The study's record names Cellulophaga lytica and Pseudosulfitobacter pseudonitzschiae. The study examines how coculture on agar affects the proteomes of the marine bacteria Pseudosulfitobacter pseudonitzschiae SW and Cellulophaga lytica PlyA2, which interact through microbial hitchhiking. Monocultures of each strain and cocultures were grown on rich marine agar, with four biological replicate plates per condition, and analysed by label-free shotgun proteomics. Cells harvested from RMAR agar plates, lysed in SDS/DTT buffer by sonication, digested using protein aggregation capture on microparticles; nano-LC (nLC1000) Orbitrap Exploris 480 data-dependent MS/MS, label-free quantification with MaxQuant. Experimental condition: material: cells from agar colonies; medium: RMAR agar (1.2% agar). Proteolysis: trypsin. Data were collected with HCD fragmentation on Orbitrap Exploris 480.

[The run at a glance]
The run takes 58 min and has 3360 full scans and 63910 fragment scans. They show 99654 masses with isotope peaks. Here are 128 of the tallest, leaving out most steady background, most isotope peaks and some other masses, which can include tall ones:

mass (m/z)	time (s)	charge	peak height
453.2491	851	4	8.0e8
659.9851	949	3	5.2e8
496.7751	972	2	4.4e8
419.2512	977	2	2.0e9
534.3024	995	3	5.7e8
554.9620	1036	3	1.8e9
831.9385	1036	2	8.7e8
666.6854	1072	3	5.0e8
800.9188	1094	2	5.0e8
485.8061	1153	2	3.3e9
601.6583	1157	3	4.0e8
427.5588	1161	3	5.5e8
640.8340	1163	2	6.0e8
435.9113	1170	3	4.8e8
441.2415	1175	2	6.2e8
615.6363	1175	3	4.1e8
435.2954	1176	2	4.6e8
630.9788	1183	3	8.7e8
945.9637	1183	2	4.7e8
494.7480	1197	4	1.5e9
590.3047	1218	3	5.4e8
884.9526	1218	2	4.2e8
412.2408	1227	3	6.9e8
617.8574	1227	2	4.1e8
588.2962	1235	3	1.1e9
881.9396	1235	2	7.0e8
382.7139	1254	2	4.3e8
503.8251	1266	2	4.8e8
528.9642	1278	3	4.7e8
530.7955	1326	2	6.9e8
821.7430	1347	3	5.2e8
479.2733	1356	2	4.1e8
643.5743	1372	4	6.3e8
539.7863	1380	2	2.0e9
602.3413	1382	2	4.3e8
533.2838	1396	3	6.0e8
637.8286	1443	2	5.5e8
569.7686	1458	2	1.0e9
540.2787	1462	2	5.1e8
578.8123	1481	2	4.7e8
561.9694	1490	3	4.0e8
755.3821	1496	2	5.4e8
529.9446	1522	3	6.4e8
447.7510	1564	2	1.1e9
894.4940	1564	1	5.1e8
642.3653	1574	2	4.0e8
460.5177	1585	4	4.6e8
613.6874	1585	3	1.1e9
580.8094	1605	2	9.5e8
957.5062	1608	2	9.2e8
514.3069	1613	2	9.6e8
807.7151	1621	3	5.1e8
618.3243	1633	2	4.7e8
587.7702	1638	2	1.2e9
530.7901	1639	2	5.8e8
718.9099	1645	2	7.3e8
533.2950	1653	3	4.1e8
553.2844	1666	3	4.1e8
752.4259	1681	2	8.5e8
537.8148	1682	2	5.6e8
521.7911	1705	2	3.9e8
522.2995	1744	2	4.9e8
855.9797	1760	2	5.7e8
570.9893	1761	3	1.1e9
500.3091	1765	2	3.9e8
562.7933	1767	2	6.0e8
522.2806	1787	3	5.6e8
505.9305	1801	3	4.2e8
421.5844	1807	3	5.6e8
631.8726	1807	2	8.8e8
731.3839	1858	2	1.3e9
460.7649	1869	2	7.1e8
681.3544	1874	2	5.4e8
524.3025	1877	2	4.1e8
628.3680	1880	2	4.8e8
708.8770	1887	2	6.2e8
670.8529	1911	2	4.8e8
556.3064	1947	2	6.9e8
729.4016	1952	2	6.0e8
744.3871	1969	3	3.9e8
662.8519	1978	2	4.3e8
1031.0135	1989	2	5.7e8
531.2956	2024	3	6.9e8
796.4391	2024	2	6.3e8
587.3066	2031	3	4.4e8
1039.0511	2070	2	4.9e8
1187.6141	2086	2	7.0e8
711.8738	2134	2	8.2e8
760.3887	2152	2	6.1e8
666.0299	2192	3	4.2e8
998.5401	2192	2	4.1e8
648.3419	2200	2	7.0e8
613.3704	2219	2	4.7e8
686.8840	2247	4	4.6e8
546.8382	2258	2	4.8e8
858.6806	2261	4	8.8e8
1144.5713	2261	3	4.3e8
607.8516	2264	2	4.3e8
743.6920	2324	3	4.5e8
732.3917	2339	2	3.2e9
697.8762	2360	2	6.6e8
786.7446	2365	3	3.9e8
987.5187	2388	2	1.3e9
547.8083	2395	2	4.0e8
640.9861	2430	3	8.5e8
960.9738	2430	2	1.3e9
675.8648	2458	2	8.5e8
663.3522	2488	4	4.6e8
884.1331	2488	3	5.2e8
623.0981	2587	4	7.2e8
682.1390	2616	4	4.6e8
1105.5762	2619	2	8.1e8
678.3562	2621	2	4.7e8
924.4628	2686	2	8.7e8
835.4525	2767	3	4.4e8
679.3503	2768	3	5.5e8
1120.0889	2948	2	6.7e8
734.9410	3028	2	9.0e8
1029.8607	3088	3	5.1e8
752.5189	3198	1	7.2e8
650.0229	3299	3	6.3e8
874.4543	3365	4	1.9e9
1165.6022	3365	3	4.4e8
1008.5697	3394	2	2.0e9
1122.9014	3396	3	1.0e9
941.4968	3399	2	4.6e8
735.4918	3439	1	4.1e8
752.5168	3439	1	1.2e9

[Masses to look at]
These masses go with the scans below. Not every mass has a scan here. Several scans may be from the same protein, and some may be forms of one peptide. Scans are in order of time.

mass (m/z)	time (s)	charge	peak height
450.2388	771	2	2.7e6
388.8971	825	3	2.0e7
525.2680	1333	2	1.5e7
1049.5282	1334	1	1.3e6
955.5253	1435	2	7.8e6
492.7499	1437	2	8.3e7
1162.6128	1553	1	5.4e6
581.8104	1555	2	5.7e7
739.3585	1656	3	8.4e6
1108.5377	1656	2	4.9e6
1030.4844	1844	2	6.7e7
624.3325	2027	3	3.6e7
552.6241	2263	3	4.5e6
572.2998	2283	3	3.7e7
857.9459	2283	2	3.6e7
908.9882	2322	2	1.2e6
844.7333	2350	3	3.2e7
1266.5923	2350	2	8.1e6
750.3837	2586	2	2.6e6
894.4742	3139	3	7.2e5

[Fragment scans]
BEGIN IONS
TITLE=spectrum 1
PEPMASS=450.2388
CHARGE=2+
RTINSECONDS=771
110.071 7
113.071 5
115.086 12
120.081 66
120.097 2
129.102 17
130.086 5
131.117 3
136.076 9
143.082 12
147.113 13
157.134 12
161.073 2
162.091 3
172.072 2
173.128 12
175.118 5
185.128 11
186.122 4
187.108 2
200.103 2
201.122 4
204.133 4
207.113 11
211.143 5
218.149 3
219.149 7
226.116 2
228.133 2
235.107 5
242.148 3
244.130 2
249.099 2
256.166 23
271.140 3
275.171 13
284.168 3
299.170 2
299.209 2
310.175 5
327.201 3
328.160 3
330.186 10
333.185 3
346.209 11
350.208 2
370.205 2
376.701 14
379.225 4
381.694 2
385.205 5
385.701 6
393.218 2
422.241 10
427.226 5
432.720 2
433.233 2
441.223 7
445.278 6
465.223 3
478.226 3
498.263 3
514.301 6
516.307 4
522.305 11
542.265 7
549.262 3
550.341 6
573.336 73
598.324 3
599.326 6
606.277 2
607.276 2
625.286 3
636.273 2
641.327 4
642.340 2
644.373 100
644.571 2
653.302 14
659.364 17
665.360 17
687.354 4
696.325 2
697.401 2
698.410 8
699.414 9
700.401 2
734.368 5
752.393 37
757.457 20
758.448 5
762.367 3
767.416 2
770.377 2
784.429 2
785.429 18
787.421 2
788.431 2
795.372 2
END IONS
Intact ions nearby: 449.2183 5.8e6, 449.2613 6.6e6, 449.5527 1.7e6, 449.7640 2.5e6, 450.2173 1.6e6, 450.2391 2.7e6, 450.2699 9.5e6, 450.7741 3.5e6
Ion assignments:
y1: 147.11
y2: 204.13
y3: 275.17
y4: 422.24
y5: 550.34
y6: 665.36
y6++: 333.19
y7: 752.39
y7++: 376.70
b2: 235.11
b4: 478.23
b5: 625.29
b6: 696.33
y1-H2O: 129.10
y1-NH3: 130.09
y2-H2O: 186.12
y2-NH3: 187.11
b5-H2O: 607.28
a2: 207.11
precursor-H2O++: 441.22
immonium F: 120.08
Rank 1: FSDKFAGK
Estimated confidence: very likely
Likely interfering peptide: AAIAGAVAGAK, charge 2, m/z 450.27; its peaks: b2 143.08, y2 218.15, b3 256.17, b4 327.20, y4 346.21, y5 445.28, y7 573.34, y8 644.37, y9 757.46

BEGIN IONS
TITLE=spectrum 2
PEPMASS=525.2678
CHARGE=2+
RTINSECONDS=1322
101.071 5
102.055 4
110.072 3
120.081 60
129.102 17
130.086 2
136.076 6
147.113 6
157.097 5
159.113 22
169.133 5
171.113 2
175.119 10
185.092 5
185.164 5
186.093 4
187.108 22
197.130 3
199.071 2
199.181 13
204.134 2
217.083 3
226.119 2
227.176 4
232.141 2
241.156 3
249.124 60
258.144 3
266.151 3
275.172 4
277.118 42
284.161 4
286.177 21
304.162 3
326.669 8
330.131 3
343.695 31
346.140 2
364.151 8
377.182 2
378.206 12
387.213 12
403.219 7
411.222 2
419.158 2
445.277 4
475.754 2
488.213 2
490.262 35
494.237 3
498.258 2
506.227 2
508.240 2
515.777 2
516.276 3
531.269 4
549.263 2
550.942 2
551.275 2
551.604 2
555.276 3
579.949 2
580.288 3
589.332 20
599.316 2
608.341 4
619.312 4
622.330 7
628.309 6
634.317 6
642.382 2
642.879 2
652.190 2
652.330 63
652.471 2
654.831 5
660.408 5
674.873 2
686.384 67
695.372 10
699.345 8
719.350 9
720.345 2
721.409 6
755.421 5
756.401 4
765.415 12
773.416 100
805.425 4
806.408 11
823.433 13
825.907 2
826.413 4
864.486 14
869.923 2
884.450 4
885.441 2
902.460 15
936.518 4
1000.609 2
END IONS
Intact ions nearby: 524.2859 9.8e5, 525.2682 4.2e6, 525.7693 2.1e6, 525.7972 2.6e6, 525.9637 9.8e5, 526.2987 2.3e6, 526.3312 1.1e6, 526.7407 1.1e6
Ion assignments:
y1: 175.12
y2: 304.16
y4: 490.26
y5: 589.33
y6: 686.38
y6++: 343.70
y7: 773.42
y7++: 387.21
y8: 902.46
b2: 277.12
b3: 364.15
y7-H2O++: 378.21
y8-H2O: 884.45
b3-H2O: 346.14
a2: 249.12
internal-SP-CO: 157.10
internal-VS-CO: 159.11
internal-PV-CO: 169.13
internal-SP: 185.09
internal-VS: 187.11
internal-PV: 197.13
internal-ES-H2O: 199.07
internal-ES: 217.08
internal-SPV-H2O: 266.15
internal-SPV: 284.16
internal-VSV: 286.18
immonium E: 102.06
immonium F: 120.08
Rank 1: FESPVSVER
Estimated confidence: near certain

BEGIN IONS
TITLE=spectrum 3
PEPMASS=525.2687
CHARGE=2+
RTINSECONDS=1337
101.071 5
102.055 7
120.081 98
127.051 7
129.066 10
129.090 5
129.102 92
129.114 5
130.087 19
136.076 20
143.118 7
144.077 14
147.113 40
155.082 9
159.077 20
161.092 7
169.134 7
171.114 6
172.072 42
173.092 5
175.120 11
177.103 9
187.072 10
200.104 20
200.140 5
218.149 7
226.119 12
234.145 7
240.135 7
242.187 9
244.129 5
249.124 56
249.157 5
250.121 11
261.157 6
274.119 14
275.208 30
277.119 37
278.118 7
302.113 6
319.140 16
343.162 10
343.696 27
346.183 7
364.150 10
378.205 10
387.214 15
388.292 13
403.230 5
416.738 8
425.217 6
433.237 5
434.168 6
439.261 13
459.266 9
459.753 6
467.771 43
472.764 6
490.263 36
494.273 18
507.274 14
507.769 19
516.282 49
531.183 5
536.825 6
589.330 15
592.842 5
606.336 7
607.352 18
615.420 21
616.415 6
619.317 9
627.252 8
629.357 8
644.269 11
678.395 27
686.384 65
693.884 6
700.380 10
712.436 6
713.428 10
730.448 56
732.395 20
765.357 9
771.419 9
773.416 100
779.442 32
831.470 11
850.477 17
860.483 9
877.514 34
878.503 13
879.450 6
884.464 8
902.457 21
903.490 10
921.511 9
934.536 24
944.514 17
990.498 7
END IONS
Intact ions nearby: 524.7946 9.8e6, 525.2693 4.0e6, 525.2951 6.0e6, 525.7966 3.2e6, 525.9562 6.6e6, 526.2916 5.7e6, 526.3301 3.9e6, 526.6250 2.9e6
The same precursor as scan 2 and at about the same time. Shared peaks include that scan's y1, y4, y5, y6, y6++, y7, y7++ and y8.
Ion assignments:
y1: 175.12
y3: 403.23
y4: 490.26
y5: 589.33
y6: 686.38
y6++: 343.70
y7: 773.42
y7++: 387.21
y8: 902.46
b2: 277.12
b3: 364.15
y7-H2O++: 378.21
a2: 249.12
immonium E: 102.06
immonium F: 120.08
immonium R: 129.11
Rank 1: FESPVSVER
Estimated confidence: near certain

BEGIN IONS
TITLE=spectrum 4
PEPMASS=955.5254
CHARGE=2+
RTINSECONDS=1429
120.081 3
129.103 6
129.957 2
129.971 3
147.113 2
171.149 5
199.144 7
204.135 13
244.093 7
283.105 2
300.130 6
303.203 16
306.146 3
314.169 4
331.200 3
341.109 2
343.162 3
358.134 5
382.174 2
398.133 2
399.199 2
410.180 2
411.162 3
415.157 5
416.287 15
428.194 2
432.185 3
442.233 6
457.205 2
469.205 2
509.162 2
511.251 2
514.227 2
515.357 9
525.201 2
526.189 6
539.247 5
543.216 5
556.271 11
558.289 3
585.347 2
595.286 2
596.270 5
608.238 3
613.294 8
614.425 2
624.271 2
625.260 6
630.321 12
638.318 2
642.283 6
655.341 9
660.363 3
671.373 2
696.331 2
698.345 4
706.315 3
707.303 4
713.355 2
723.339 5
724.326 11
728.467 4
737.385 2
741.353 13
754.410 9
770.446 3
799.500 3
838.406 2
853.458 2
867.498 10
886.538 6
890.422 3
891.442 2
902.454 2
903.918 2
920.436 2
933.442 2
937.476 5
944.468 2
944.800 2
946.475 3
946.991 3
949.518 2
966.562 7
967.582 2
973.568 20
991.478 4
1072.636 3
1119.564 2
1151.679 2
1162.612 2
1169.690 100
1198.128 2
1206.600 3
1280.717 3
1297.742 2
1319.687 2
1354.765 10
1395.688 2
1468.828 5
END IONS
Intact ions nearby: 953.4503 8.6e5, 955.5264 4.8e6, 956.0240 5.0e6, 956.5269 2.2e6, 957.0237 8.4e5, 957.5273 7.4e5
Ion assignments:
y1: 147.11
y2: 204.14
y3: 303.20
y4: 416.29
y5: 515.36
y6: 614.43
y7: 728.47
y8: 799.50
y9: 886.54
y10: 973.57
y11: 1072.64
y12: 1169.69
y12++: 585.35
y13: 1297.74
y14: 1354.77
y15: 1468.83
b2: 199.14
b3: 314.17
b4: 442.23
b5: 556.27
b6: 613.29
b7: 741.35
b8: 838.41
b9: 937.48
b14: 1395.69
y1-H2O: 129.10
y12-H2O: 1151.68
y13-NH3: 1280.72
b5-NH3: 539.25
b6-H2O: 595.29
b6-NH3: 596.27
b7-H2O: 723.34
b7-NH3: 724.33
a2: 171.15
a7: 713.36
internal-DQ: 244.09
internal-QNG: 300.13
internal-VDQ: 343.16
internal-DQN: 358.13
internal-DQNG: 415.16
internal-VDQN: 457.21
Rank 1: VVDQNGQPVSSANVVIVGK
Estimated confidence: near certain

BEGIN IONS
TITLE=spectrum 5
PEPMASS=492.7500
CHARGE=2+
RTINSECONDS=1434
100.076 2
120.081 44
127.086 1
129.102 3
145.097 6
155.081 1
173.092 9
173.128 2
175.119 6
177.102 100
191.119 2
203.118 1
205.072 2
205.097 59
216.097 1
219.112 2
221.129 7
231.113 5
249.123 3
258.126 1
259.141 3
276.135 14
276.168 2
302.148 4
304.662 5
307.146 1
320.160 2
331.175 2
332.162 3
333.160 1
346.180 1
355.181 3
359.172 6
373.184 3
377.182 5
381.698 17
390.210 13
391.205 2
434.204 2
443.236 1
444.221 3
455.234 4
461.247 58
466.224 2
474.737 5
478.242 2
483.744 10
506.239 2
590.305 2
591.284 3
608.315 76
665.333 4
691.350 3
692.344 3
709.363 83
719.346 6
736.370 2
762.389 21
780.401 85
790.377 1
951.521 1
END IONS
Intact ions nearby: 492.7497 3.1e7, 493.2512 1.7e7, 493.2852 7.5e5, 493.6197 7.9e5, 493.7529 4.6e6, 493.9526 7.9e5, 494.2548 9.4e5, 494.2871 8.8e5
Ion assignments:
y1: 175.12
y2: 276.17
y3: 390.21
y4: 461.25
y5: 608.32
y5++: 304.66
y6: 709.36
y6++: 355.18
y7: 780.40
b2: 205.10
b3: 276.14
b4: 377.18
y2-NH3: 259.14
y3-NH3: 373.18
y4-H2O: 443.24
y4-NH3: 444.22
y5-H2O: 590.31
y5-NH3: 591.28
y6-H2O: 691.35
y6-H2O++: 346.18
y7-H2O: 762.39
y7-H2O++: 381.70
y8-H2O++: 455.23
b3-H2O: 258.13
b4-H2O: 359.17
b5-H2O: 506.24
a2: 177.10
precursor-H2O++: 483.74
internal-AT-CO: 145.10
internal-AT-H2O: 155.08
internal-AT: 173.09
internal-FA-CO: 191.12
internal-NT: 216.10
internal-FA: 219.11
internal-TF-CO: 221.13
internal-TF-H2O: 231.11
internal-TF: 249.12
internal-FAT-H2O: 302.15
internal-FAT: 320.16
internal-TFAN: 434.20
immonium F: 120.08
Rank 1: GFATFANTR
Estimated confidence: near certain

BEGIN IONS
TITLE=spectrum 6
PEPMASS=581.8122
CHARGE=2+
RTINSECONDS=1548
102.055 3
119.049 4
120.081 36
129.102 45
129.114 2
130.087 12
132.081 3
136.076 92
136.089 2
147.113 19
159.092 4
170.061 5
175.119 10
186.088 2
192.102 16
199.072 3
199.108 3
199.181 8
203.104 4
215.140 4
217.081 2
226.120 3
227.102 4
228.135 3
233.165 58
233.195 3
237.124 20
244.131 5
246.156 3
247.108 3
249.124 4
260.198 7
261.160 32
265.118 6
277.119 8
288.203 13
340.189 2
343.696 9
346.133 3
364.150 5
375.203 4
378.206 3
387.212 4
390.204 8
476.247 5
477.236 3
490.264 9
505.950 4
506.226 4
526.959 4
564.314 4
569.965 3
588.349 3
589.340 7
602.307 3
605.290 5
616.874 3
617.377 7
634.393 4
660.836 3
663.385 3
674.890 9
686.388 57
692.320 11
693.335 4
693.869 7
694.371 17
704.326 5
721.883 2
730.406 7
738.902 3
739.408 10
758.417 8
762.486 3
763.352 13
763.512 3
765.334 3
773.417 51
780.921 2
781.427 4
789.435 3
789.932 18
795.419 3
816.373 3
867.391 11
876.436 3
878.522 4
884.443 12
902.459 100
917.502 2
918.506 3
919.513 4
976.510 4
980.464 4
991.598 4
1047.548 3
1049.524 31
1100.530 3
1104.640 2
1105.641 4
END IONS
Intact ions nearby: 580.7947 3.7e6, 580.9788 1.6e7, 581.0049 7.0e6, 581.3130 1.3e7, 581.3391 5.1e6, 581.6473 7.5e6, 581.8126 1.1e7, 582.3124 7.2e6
Relative to scan 3, the neutral mass is about 113.09 Da heavier. Recurring here: scan 3's y1, y4, y6, y6++, y7, y7++ and y8. Moved by the same mass: scan 3's b2 to 390.20 (b3 here), b3 to 477.24 (b4 here).
Ion assignments:
y1: 175.12
y4: 490.26
y6: 686.39
y6++: 343.70
y7: 773.42
y7++: 387.21
y8: 902.46
y9: 1049.52
b2: 261.16
b3: 390.20
b4: 477.24
y7-H2O++: 378.21
y8-H2O: 884.44
a2: 233.17
internal-ES-H2O: 199.07
internal-ES: 217.08
internal-FE-CO: 249.12
internal-FE: 277.12
internal-FES: 364.15
immonium E: 102.06
immonium F: 120.08
immonium R: 129.11
Rank 1: IFESPVSVER
Estimated confidence: very likely

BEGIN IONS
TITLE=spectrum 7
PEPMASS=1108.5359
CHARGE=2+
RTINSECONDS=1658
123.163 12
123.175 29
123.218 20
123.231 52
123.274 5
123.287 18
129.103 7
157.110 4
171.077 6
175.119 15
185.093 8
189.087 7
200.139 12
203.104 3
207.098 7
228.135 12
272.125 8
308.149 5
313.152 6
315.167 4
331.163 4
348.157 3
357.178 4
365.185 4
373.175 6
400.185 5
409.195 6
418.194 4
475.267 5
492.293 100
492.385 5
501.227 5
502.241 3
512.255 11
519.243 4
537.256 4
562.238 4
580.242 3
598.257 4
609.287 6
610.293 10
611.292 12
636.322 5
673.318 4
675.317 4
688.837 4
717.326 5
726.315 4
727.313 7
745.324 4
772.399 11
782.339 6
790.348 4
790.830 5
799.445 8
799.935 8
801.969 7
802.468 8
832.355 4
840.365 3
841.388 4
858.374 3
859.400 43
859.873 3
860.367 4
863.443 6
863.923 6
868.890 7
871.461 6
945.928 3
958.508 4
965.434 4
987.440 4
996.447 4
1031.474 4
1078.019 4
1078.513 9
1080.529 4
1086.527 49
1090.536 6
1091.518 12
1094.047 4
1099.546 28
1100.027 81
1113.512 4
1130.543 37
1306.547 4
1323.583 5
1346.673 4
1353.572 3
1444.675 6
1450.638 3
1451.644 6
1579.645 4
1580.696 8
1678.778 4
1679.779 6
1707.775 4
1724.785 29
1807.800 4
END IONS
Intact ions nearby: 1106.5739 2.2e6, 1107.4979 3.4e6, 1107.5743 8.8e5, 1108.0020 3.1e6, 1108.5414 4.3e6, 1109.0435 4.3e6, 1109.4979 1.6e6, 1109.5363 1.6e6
Ion assignments:
y1: 175.12
y4: 492.29
y9: 1086.53
y13: 1444.68
b7: 772.40
b8: 871.46
b9: 958.51
b11: 1130.54
b13++: 673.32
b16: 1724.79
y1-H2O: 157.11
y4-NH3: 475.27
b11-NH3: 1113.51
b16-NH3: 1707.78
precursor-H2O++: 1099.55
precursor-NH3++: 1100.03
internal-QEV: 357.18
internal-EVSG: 373.18
Rank 1: RGITSQEVSGDNTYTDFGIR
Estimated confidence: very likely

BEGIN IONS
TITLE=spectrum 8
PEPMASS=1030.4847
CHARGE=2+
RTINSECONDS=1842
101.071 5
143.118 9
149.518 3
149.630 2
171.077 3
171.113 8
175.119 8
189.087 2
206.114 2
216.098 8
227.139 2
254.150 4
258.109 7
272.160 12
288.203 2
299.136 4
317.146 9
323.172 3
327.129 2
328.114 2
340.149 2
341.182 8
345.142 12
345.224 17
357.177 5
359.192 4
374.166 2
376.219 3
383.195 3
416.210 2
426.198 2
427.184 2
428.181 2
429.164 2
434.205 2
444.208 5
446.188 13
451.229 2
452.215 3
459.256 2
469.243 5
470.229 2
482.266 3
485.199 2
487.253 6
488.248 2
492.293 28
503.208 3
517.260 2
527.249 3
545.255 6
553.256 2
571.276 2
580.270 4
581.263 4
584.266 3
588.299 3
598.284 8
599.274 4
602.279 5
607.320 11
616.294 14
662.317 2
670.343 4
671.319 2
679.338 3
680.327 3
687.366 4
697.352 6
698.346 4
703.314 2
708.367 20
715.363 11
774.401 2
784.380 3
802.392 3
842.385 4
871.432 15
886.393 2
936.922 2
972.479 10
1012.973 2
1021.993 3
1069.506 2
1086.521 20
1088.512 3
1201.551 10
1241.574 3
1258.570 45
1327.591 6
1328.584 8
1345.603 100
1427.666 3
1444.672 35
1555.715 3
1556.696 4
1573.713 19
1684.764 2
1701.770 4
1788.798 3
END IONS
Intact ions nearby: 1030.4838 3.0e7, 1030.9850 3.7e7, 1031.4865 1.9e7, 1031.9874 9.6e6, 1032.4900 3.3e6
Relative to scan 7, the neutral mass is about 156.10 Da lighter. Shared peaks include scan 7's y1, y4, y9 and y13. Shifted by that mass: that scan's b7 to 616.29 (b6 here), b8 to 715.36 (b7 here), b9 to 802.39 (b8 here).
Ion assignments:
y1: 175.12
y2: 288.20
y3: 345.22
y4: 492.29
y5: 607.32
y6: 708.37
y7: 871.43
y8: 972.48
y9: 1086.52
y10: 1201.55
y11: 1258.57
y12: 1345.60
y13: 1444.67
y14: 1573.71
y15: 1701.77
y16: 1788.80
b2: 171.11
b3: 272.16
b4: 359.19
b5: 487.25
b6: 616.29
b7: 715.36
b8: 802.39
y12-H2O: 1327.59
y12-NH3: 1328.58
y14-H2O: 1555.72
y14-NH3: 1556.70
y16-NH3++: 886.39
y17-NH3++: 936.92
b3-H2O: 254.15
b4-H2O: 341.18
b5-H2O: 469.24
b5-NH3: 470.23
b6-H2O: 598.28
b7-H2O: 697.35
b8-H2O: 784.38
b9-NH3: 842.39
a2: 143.12
a5: 459.26
a6: 588.30
a7: 687.37
a8: 774.40
internal-TS-H2O: 171.08
internal-TS: 189.09
internal-SQ: 216.10
internal-QE: 258.11
internal-TSQ-H2O: 299.14
internal-TSQ: 317.15
internal-SQE-H2O: 327.13
internal-SQE: 345.14
internal-QEV: 357.18
internal-SQEV: 444.21
internal-TSQE: 446.19
immonium Q: 101.07
Rank 1: GITSQEVSGDNTYTDFGIR
Estimated confidence: near certain

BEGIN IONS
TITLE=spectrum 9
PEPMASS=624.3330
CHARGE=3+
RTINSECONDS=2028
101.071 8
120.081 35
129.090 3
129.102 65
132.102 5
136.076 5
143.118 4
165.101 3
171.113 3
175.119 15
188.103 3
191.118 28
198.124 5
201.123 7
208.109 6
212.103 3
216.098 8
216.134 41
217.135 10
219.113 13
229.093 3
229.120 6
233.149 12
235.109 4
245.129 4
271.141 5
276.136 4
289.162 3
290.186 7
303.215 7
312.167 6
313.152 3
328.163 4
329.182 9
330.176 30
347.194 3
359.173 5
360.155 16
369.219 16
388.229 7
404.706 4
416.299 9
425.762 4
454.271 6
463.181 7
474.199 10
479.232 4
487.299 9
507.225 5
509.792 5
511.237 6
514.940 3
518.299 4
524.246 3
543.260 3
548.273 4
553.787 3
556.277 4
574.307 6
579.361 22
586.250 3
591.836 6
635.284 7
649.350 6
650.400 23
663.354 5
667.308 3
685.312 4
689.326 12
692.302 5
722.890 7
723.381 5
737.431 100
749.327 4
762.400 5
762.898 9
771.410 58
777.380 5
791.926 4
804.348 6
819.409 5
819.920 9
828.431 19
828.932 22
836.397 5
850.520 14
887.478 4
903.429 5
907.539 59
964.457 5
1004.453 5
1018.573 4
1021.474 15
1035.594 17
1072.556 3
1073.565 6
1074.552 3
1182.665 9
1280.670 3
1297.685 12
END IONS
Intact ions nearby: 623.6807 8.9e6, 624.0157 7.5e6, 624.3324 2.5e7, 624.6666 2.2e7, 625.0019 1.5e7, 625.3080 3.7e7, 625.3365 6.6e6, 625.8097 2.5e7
Ion assignments:
y1: 175.12
y2: 303.22
y3: 416.30
y4: 579.36
y4++: 290.19
y5: 650.40
y6: 737.43
y6++: 369.22
y7: 850.52
y7++: 425.76
y8: 907.54
y8++: 454.27
y9: 1035.59
y9++: 518.30
y10: 1182.67
y10++: 591.84
y11: 1297.69
y11++: 649.35
y12++: 722.89
y13++: 771.41
y14++: 828.43
b2: 216.13
b3: 330.18
b5: 574.31
b6: 689.33
b7: 836.40
b8: 964.46
b9: 1021.47
b9++: 511.24
y9-NH3: 1018.57
y9-NH3++: 509.79
y11-NH3: 1280.67
y13-H2O++: 762.40
y13-NH3++: 762.90
y14-NH3++: 819.92
b2-H2O: 198.12
b3-H2O: 312.17
b3-NH3: 313.15
b9-NH3: 1004.45
internal-GI-CO: 143.12
internal-GI: 171.11
internal-IS: 201.12
internal-NP: 212.10
internal-PF-CO: 217.14
internal-AY: 235.11
internal-PF: 245.13
internal-FQ: 276.14
internal-GISA: 329.18
internal-NPF: 359.17
internal-PFD: 360.16
internal-NPFD: 474.20
internal-PFDF: 507.23
internal-PFDFQ: 635.28
internal-PFDFQG: 692.30
immonium Q: 101.07
immonium F: 120.08
immonium Y: 136.08
y14++ isotope: 828.93
Rank 1: SKNPFDFQGISAYIKR
Estimated confidence: near certain
Likely interfering peptide: EVILDKVWGNEVVVGGR, charge 3, m/z 623.68; its peaks: b2 229.12, y3 289.16, y4 388.23, y5 487.30, y10 1072.56

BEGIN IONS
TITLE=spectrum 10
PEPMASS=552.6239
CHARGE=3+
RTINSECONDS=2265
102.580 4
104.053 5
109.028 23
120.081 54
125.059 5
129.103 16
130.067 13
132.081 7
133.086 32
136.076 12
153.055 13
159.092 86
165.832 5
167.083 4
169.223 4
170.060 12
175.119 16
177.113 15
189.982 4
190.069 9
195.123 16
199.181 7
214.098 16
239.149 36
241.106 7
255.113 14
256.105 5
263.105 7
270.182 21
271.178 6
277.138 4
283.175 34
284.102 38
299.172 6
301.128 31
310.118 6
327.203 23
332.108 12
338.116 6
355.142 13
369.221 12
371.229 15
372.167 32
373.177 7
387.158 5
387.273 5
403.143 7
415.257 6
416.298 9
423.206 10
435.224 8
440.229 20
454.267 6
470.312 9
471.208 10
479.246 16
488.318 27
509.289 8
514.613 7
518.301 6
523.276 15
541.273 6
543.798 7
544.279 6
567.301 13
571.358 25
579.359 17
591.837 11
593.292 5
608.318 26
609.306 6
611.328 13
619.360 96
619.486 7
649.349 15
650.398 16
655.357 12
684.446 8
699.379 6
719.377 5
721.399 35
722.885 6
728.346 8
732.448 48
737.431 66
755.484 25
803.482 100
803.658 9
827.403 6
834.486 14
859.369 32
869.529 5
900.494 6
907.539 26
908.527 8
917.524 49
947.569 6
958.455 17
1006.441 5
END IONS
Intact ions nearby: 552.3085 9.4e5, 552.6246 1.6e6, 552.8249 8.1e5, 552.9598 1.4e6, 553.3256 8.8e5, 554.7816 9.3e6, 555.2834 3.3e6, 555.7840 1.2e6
Relative to scan 9, the neutral mass is about 215.13 Da lighter. The peaks in common include that scan's y6, y6++, y8, y8++, y9++, y10++, y11++ and y12++.
Ion assignments:
y1: 175.12
y3: 416.30
y4: 579.36
y5: 650.40
y6: 737.43
y6++: 369.22
y8: 907.54
y8++: 454.27
y9++: 518.30
y10++: 591.84
y11++: 649.35
y12++: 722.89
y9-H2O++: 509.29
immonium F: 120.08
immonium Y: 136.08
Rank 1: NPFDFQGISAYIKR
Estimated confidence: near certain
Likely interfering peptide: GVLILTFAGGR, charge 2, m/z 552.33; its peaks: b3 270.18, y6 608.32, y7 721.40, y8 834.49, y9 947.57

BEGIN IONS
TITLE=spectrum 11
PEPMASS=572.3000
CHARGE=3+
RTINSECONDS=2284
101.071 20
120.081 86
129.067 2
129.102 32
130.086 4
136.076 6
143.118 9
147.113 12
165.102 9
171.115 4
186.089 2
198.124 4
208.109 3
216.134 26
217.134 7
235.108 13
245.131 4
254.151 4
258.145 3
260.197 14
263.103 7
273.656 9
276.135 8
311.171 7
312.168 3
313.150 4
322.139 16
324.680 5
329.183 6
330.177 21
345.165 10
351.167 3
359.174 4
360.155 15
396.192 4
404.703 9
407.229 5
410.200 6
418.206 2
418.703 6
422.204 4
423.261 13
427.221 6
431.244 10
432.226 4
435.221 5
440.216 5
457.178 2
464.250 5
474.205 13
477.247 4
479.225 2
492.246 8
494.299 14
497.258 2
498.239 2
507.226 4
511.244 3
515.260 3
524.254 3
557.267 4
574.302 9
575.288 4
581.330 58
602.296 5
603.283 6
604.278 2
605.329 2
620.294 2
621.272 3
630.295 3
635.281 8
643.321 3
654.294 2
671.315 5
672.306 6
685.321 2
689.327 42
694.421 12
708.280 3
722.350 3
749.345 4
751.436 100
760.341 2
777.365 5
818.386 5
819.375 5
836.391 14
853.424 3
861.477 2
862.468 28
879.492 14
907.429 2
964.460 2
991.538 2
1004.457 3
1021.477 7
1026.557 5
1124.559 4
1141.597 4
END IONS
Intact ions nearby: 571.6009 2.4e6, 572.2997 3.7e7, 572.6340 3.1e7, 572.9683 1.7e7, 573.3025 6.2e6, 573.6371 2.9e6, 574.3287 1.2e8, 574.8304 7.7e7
Compared with scan 9, this peptide measures about 156.10 Da lighter. Recurring here: that scan's b2, b3, b5, b6, b7, b8, b9 and b9++. Moved by the same mass: that scan's y2 to 147.11 (y1 here), y3 to 260.20 (y2 here), y4 to 423.26 (y3 here), y5 to 494.30 (y4 here), y6 to 581.33 (y5 here).
Ion assignments:
y1: 147.11
y2: 260.20
y3: 423.26
y4: 494.30
y5: 581.33
y6: 694.42
y7: 751.44
y8: 879.49
y9: 1026.56
y10: 1141.60
b2: 216.13
b3: 330.18
b4: 427.22
b5: 574.30
b6: 689.33
b6++: 345.17
b7: 836.39
b7++: 418.70
b8: 964.46
b9: 1021.48
b9++: 511.24
y1-H2O: 129.10
y1-NH3: 130.09
y8-H2O: 861.48
y8-NH3: 862.47
y8-H2O++: 431.24
y10-NH3: 1124.56
b2-H2O: 198.12
b3-H2O: 312.17
b3-NH3: 313.15
b4-NH3: 410.20
b5-NH3: 557.27
b6-H2O: 671.32
b6-NH3: 672.31
b7-H2O: 818.39
b7-NH3: 819.38
b9-NH3: 1004.46
b11-H2O++: 602.30
internal-GI-CO: 143.12
internal-GI: 171.12
internal-QG: 186.09
internal-PF-CO: 217.13
internal-AY: 235.11
internal-PF: 245.13
internal-GIS: 258.15
internal-FD: 263.10
internal-FQ: 276.14
internal-SAY: 322.14
internal-GISA: 329.18
internal-NPF: 359.17
internal-PFD: 360.16
internal-ISAY: 435.22
internal-PFDF: 507.23
internal-PFDFQ: 635.28
immonium Q: 101.07
immonium F: 120.08
immonium Y: 136.08
Rank 1: SKNPFDFQGISAYIK
Estimated confidence: near certain

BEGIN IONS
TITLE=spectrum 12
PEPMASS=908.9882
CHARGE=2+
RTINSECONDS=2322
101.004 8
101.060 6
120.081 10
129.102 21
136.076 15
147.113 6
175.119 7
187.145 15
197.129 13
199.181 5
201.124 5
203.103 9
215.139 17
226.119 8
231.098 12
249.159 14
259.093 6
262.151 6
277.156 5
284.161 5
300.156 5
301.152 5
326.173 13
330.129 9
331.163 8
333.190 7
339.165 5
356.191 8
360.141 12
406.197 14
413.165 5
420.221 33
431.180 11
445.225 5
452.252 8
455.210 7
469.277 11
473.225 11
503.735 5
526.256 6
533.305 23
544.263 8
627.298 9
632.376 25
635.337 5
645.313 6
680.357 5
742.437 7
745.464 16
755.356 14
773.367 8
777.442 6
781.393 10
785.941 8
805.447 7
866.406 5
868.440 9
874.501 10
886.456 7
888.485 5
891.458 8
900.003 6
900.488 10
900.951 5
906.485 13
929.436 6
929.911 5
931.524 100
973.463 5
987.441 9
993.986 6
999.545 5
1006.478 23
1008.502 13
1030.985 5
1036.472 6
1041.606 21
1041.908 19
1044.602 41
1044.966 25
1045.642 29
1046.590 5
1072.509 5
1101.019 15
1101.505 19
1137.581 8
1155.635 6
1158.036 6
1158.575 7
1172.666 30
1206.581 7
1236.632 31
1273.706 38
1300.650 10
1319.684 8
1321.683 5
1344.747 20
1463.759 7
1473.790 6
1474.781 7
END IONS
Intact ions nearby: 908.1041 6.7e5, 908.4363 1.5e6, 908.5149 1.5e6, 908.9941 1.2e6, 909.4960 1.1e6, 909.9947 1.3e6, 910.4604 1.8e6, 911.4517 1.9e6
Ion assignments:
y1: 175.12
y2: 262.15
y3: 333.19
y4: 420.22
y5: 533.31
y6: 632.38
y7: 745.46
y8: 874.50
y9: 931.52
y10: 1044.60
y11: 1172.67
y12: 1273.71
y13: 1344.75
y14: 1473.79
b2: 215.14
b4: 473.23
b5: 544.26
b6: 645.31
b7: 773.37
b8: 886.46
b10: 1072.51
y11-NH3: 1155.64
b2-H2O: 197.13
b3-H2O: 326.17
b4-H2O: 455.21
b5-H2O: 526.26
b6-H2O: 627.30
b7-H2O: 755.36
b8-H2O: 868.44
a2: 187.15
precursor-NH3++: 900.49
internal-IS: 201.12
internal-TE-CO: 203.10
internal-TE: 231.10
internal-EE: 259.09
internal-LGE: 300.16
internal-ATQ: 301.15
internal-EEA: 330.13
internal-TEE: 360.14
internal-TEEA: 431.18
y14 isotope: 1474.78
Rank 1: LTEEATQLGEIVISASR
Estimated confidence: near certain

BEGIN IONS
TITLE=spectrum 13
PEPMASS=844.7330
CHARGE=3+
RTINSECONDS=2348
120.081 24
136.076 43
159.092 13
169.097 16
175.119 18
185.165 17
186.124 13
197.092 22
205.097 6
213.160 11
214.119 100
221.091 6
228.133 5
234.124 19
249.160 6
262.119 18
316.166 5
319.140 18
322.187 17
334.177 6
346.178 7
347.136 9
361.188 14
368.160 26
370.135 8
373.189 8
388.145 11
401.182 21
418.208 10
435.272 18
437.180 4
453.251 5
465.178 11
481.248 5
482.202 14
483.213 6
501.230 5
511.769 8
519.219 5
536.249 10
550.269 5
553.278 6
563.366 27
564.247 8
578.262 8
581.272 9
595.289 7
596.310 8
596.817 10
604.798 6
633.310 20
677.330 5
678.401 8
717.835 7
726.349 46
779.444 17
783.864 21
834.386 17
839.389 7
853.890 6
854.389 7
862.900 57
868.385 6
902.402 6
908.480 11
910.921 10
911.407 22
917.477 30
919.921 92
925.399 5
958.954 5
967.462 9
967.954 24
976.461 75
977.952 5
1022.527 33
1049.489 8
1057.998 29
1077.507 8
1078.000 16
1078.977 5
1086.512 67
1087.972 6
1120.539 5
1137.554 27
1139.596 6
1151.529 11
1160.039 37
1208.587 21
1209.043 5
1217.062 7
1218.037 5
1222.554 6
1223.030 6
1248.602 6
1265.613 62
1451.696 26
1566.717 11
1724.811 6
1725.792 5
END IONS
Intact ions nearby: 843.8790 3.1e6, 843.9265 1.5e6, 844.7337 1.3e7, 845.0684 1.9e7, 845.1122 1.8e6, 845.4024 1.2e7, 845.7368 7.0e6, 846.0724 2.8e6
Ion assignments:
y1: 175.12
y2: 322.19
y3: 435.27
y4: 563.37
y5: 678.40
y6: 779.44
y7: 908.48
y8: 1022.53
y8++: 511.77
y9: 1137.55
y10: 1208.59
y10++: 604.80
y11: 1265.61
y11++: 633.31
y12: 1451.70
y12++: 726.35
y13: 1566.72
y13++: 783.86
y14++: 834.39
y15++: 862.90
y16++: 919.92
y17++: 976.46
y18++: 1058.00
y19++: 1086.51
y20++: 1160.04
y21++: 1217.06
b2: 214.12
b3: 361.19
b4: 418.21
b5: 581.27
y9-NH3: 1120.54
y12-NH3++: 717.84
y15-H2O++: 853.89
y15-NH3++: 854.39
y16-H2O++: 910.92
y16-NH3++: 911.41
y17-H2O++: 967.46
y17-NH3++: 967.95
y18-NH3++: 1049.49
y19-H2O++: 1077.51
y19-NH3++: 1078.00
y20-NH3++: 1151.53
b2-NH3: 197.09
b4-NH3: 401.18
b5-NH3: 564.25
b6-NH3: 677.33
a2: 186.12
a5: 553.28
internal-FG: 205.10
internal-GY: 221.09
internal-LN: 228.13
internal-NF-CO: 234.12
internal-NF: 262.12
internal-NFG: 319.14
internal-GYL: 334.18
internal-FGY: 368.16
internal-NGTD: 388.15
internal-FGYL: 481.25
internal-NFGY: 482.20
immonium F: 120.08
immonium Y: 136.08
immonium W: 159.09
Rank 1: VNFGYLNGTDWGADNETDKLFR
Estimated confidence: near certain

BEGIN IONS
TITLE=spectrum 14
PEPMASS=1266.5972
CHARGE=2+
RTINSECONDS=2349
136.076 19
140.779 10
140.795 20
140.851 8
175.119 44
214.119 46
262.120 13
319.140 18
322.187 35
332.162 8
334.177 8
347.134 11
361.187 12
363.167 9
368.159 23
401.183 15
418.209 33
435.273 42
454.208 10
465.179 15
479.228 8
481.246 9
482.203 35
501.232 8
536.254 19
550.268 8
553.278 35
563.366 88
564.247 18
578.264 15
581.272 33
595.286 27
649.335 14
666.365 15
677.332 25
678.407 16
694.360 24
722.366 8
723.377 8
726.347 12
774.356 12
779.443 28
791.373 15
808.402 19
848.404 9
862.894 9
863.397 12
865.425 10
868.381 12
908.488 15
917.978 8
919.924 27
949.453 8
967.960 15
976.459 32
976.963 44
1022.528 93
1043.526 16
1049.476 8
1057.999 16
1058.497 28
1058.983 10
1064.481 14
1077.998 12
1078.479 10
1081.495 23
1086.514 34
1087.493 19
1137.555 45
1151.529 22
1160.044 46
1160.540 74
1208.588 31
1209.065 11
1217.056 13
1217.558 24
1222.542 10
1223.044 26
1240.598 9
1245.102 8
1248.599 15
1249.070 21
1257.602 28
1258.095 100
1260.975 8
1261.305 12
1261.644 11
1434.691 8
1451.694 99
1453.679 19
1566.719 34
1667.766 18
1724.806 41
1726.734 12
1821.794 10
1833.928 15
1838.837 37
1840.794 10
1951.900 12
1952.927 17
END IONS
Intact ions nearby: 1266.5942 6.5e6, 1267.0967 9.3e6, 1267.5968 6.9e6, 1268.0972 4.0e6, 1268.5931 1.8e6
Same neutral mass as scan 13, at another charge and at about the same time. Shared peaks include scan 13's y13, y15++, y16++, y17++, y18++, y19++, y20++ and y21++.
Ion assignments:
y1: 175.12
y2: 322.19
y3: 435.27
y4: 563.37
y6: 779.44
y7: 908.49
y8: 1022.53
y9: 1137.56
y10: 1208.59
y12: 1451.69
y12++: 726.35
y13: 1566.72
y14: 1667.77
y15: 1724.81
y15++: 862.89
y16: 1838.84
y16++: 919.92
y17: 1951.90
y17++: 976.46
y18++: 1058.00
y19++: 1086.51
y20++: 1160.04
y21++: 1217.06
b2: 214.12
b3: 361.19
b4: 418.21
b5: 581.27
b6: 694.36
b7: 808.40
b8: 865.43
b10: 1081.50
b19++: 1049.48
y11-NH3: 1248.60
y12-NH3: 1434.69
y16-NH3: 1821.79
y17-NH3++: 967.96
y19-NH3++: 1078.00
y20-NH3++: 1151.53
b4-NH3: 401.18
b5-NH3: 564.25
b6-NH3: 677.33
b7-NH3: 791.37
b8-NH3: 848.40
b9-NH3: 949.45
b10-NH3: 1064.48
a5: 553.28
a6: 666.37
precursor-H2O++: 1257.60
precursor-NH3++: 1258.10
internal-NF: 262.12
internal-NFG: 319.14
internal-GYL: 334.18
internal-FGY: 368.16
internal-FGYL: 481.25
internal-NFGY: 482.20
immonium Y: 136.08
y15++ isotope: 863.40
y17++ isotope: 976.96
y18++ isotope: 1058.50
y20++ isotope: 1160.54
y21++ isotope: 1217.56
Rank 1: VNFGYLNGTDWGADNETDKLFR
Estimated confidence: near certain

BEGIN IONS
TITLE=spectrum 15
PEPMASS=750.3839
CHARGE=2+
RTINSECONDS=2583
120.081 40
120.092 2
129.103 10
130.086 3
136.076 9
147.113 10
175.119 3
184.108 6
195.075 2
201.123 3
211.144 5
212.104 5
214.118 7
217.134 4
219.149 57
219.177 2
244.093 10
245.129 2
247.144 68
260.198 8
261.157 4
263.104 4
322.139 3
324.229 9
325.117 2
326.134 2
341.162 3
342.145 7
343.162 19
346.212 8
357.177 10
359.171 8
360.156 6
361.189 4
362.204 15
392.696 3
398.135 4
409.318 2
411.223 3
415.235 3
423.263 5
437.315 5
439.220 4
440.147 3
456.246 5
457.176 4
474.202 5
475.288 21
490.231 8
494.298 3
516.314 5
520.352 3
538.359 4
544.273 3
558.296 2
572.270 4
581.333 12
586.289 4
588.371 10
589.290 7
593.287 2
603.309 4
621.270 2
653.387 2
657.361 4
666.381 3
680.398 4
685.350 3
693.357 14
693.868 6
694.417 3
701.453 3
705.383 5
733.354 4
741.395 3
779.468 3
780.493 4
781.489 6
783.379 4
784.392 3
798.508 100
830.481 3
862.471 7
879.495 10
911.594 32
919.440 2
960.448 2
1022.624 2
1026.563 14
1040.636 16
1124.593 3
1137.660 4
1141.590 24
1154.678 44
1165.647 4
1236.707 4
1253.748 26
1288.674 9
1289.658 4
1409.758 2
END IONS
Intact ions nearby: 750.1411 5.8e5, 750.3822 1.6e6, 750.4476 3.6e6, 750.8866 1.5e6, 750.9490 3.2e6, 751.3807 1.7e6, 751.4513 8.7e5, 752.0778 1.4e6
Compared with scan 10, the neutral mass is about 156.10 Da lighter. Shifted by that mass: that scan's y3 to 260.20 (y2 here), y4 to 423.26 (y3 here), y5 to 494.30 (y4 here), y6 to 581.33 (y5 here).
Ion assignments:
y1: 147.11
y2: 260.20
y3: 423.26
y4: 494.30
y5: 581.33
y6: 694.42
y8: 879.50
y9: 1026.56
y10: 1141.59
y11: 1288.67
y12++: 693.36
b2: 212.10
b3: 359.17
b4: 474.20
b5: 621.27
b8: 919.44
y1-H2O: 129.10
y1-NH3: 130.09
y8-NH3: 862.47
b2-NH3: 195.08
b3-H2O: 341.16
b3-NH3: 342.15
b4-NH3: 457.18
a2: 184.11
internal-SAY: 322.14
internal-PFD: 360.16
immonium F: 120.08
immonium Y: 136.08
Rank 1: NPFDFQGISAYIK
Estimated confidence: near certain
Likely interfering peptide: VFVNELPLILTNK, charge 2, m/z 750.45; its peaks: b2 247.14, y2 261.16, b3 346.21, y3 362.20, y4 475.29, y5 588.37, y6 701.45, y7 798.51, y8 911.59, y9 1040.64, y10 1154.68, y11 1253.75

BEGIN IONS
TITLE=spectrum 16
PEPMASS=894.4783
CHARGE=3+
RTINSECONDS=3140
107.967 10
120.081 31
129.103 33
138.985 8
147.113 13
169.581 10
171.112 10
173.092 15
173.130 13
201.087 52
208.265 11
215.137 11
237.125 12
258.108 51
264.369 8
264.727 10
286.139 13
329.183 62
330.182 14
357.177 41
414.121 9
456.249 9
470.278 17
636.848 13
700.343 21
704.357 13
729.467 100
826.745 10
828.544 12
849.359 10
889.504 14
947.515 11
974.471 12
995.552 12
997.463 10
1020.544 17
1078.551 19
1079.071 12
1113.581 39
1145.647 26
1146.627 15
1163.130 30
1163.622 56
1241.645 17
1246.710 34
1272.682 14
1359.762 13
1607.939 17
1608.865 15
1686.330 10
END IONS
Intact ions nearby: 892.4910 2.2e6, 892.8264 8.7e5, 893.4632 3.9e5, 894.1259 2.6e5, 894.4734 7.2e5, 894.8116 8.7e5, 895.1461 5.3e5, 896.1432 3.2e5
Ion assignments:
y1: 147.11
y6: 729.47
y7: 828.54
y10: 1145.65
y11: 1246.71
y12: 1359.76
y16++: 889.50
y18++: 1020.54
y20++: 1113.58
y21++: 1163.13
b2: 201.09
b3: 258.11
b4: 357.18
b5: 456.25
y1-H2O: 129.10
y8-H2O++: 470.28
a2: 173.09
a4: 329.18
internal-VA: 171.11
internal-TL: 215.14
internal-EGV: 286.14
immonium F: 120.08
y21++ isotope: 1163.62
Rank 1: AEGVVADFDGLFTLTTSEVPPFKLK
Estimated confidence: near certain

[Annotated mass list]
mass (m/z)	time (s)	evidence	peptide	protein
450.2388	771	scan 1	FSDKFAGK	TonB-dependent receptor (F0RES1)
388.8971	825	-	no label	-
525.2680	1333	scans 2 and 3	FESPVSVER	TonB-dependent receptor (F0RES1)
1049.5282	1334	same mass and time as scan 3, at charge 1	FESPVSVER	TonB-dependent receptor (F0RES1)
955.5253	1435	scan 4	VVDQNGQPVSSANVVIVGK	TonB-dependent receptor (F0RES1)
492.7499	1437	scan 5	GFATFANTR	TonB-dependent receptor (F0RES1)
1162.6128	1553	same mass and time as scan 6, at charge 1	IFESPVSVER	TonB-dependent receptor (F0RES1)
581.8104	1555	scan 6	IFESPVSVER	TonB-dependent receptor (F0RES1)
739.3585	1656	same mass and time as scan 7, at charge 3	RGITSQEVSGDNTYTDFGIR	TonB-dependent receptor (F0RES1)
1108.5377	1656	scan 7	RGITSQEVSGDNTYTDFGIR	TonB-dependent receptor (F0RES1)
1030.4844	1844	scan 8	GITSQEVSGDNTYTDFGIR	TonB-dependent receptor (F0RES1)
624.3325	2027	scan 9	SKNPFDFQGISAYIKR	TonB-dependent receptor (F0RES1)
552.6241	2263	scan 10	NPFDFQGISAYIKR	TonB-dependent receptor (F0RES1)
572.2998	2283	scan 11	SKNPFDFQGISAYIK	TonB-dependent receptor (F0RES1)
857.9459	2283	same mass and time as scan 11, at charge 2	SKNPFDFQGISAYIK	TonB-dependent receptor (F0RES1)
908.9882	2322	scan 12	LTEEATQLGEIVISASR	TonB-dependent receptor (F0RES1)
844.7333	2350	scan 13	VNFGYLNGTDWGADNETDKLFR	TonB-dependent receptor (F0RES1)
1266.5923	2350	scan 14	VNFGYLNGTDWGADNETDKLFR	TonB-dependent receptor (F0RES1)
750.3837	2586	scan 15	NPFDFQGISAYIK	TonB-dependent receptor (F0RES1)
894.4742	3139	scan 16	AEGVVADFDGLFTLTTSEVPPFKLK	TonB-dependent receptor (F0RES1)

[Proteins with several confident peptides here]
- Scans 1, 2, 3, 4, 5, 6, 7, 8, 9, 10, 11, 12, 13, 14, 15 and 16: 14 peptides of TonB-dependent receptor (Celly_1047, F0RES1). These scans cover residues 26-69, 93-109, 114-123, 163-171, 228-262 and 267-296 of its 934 residues.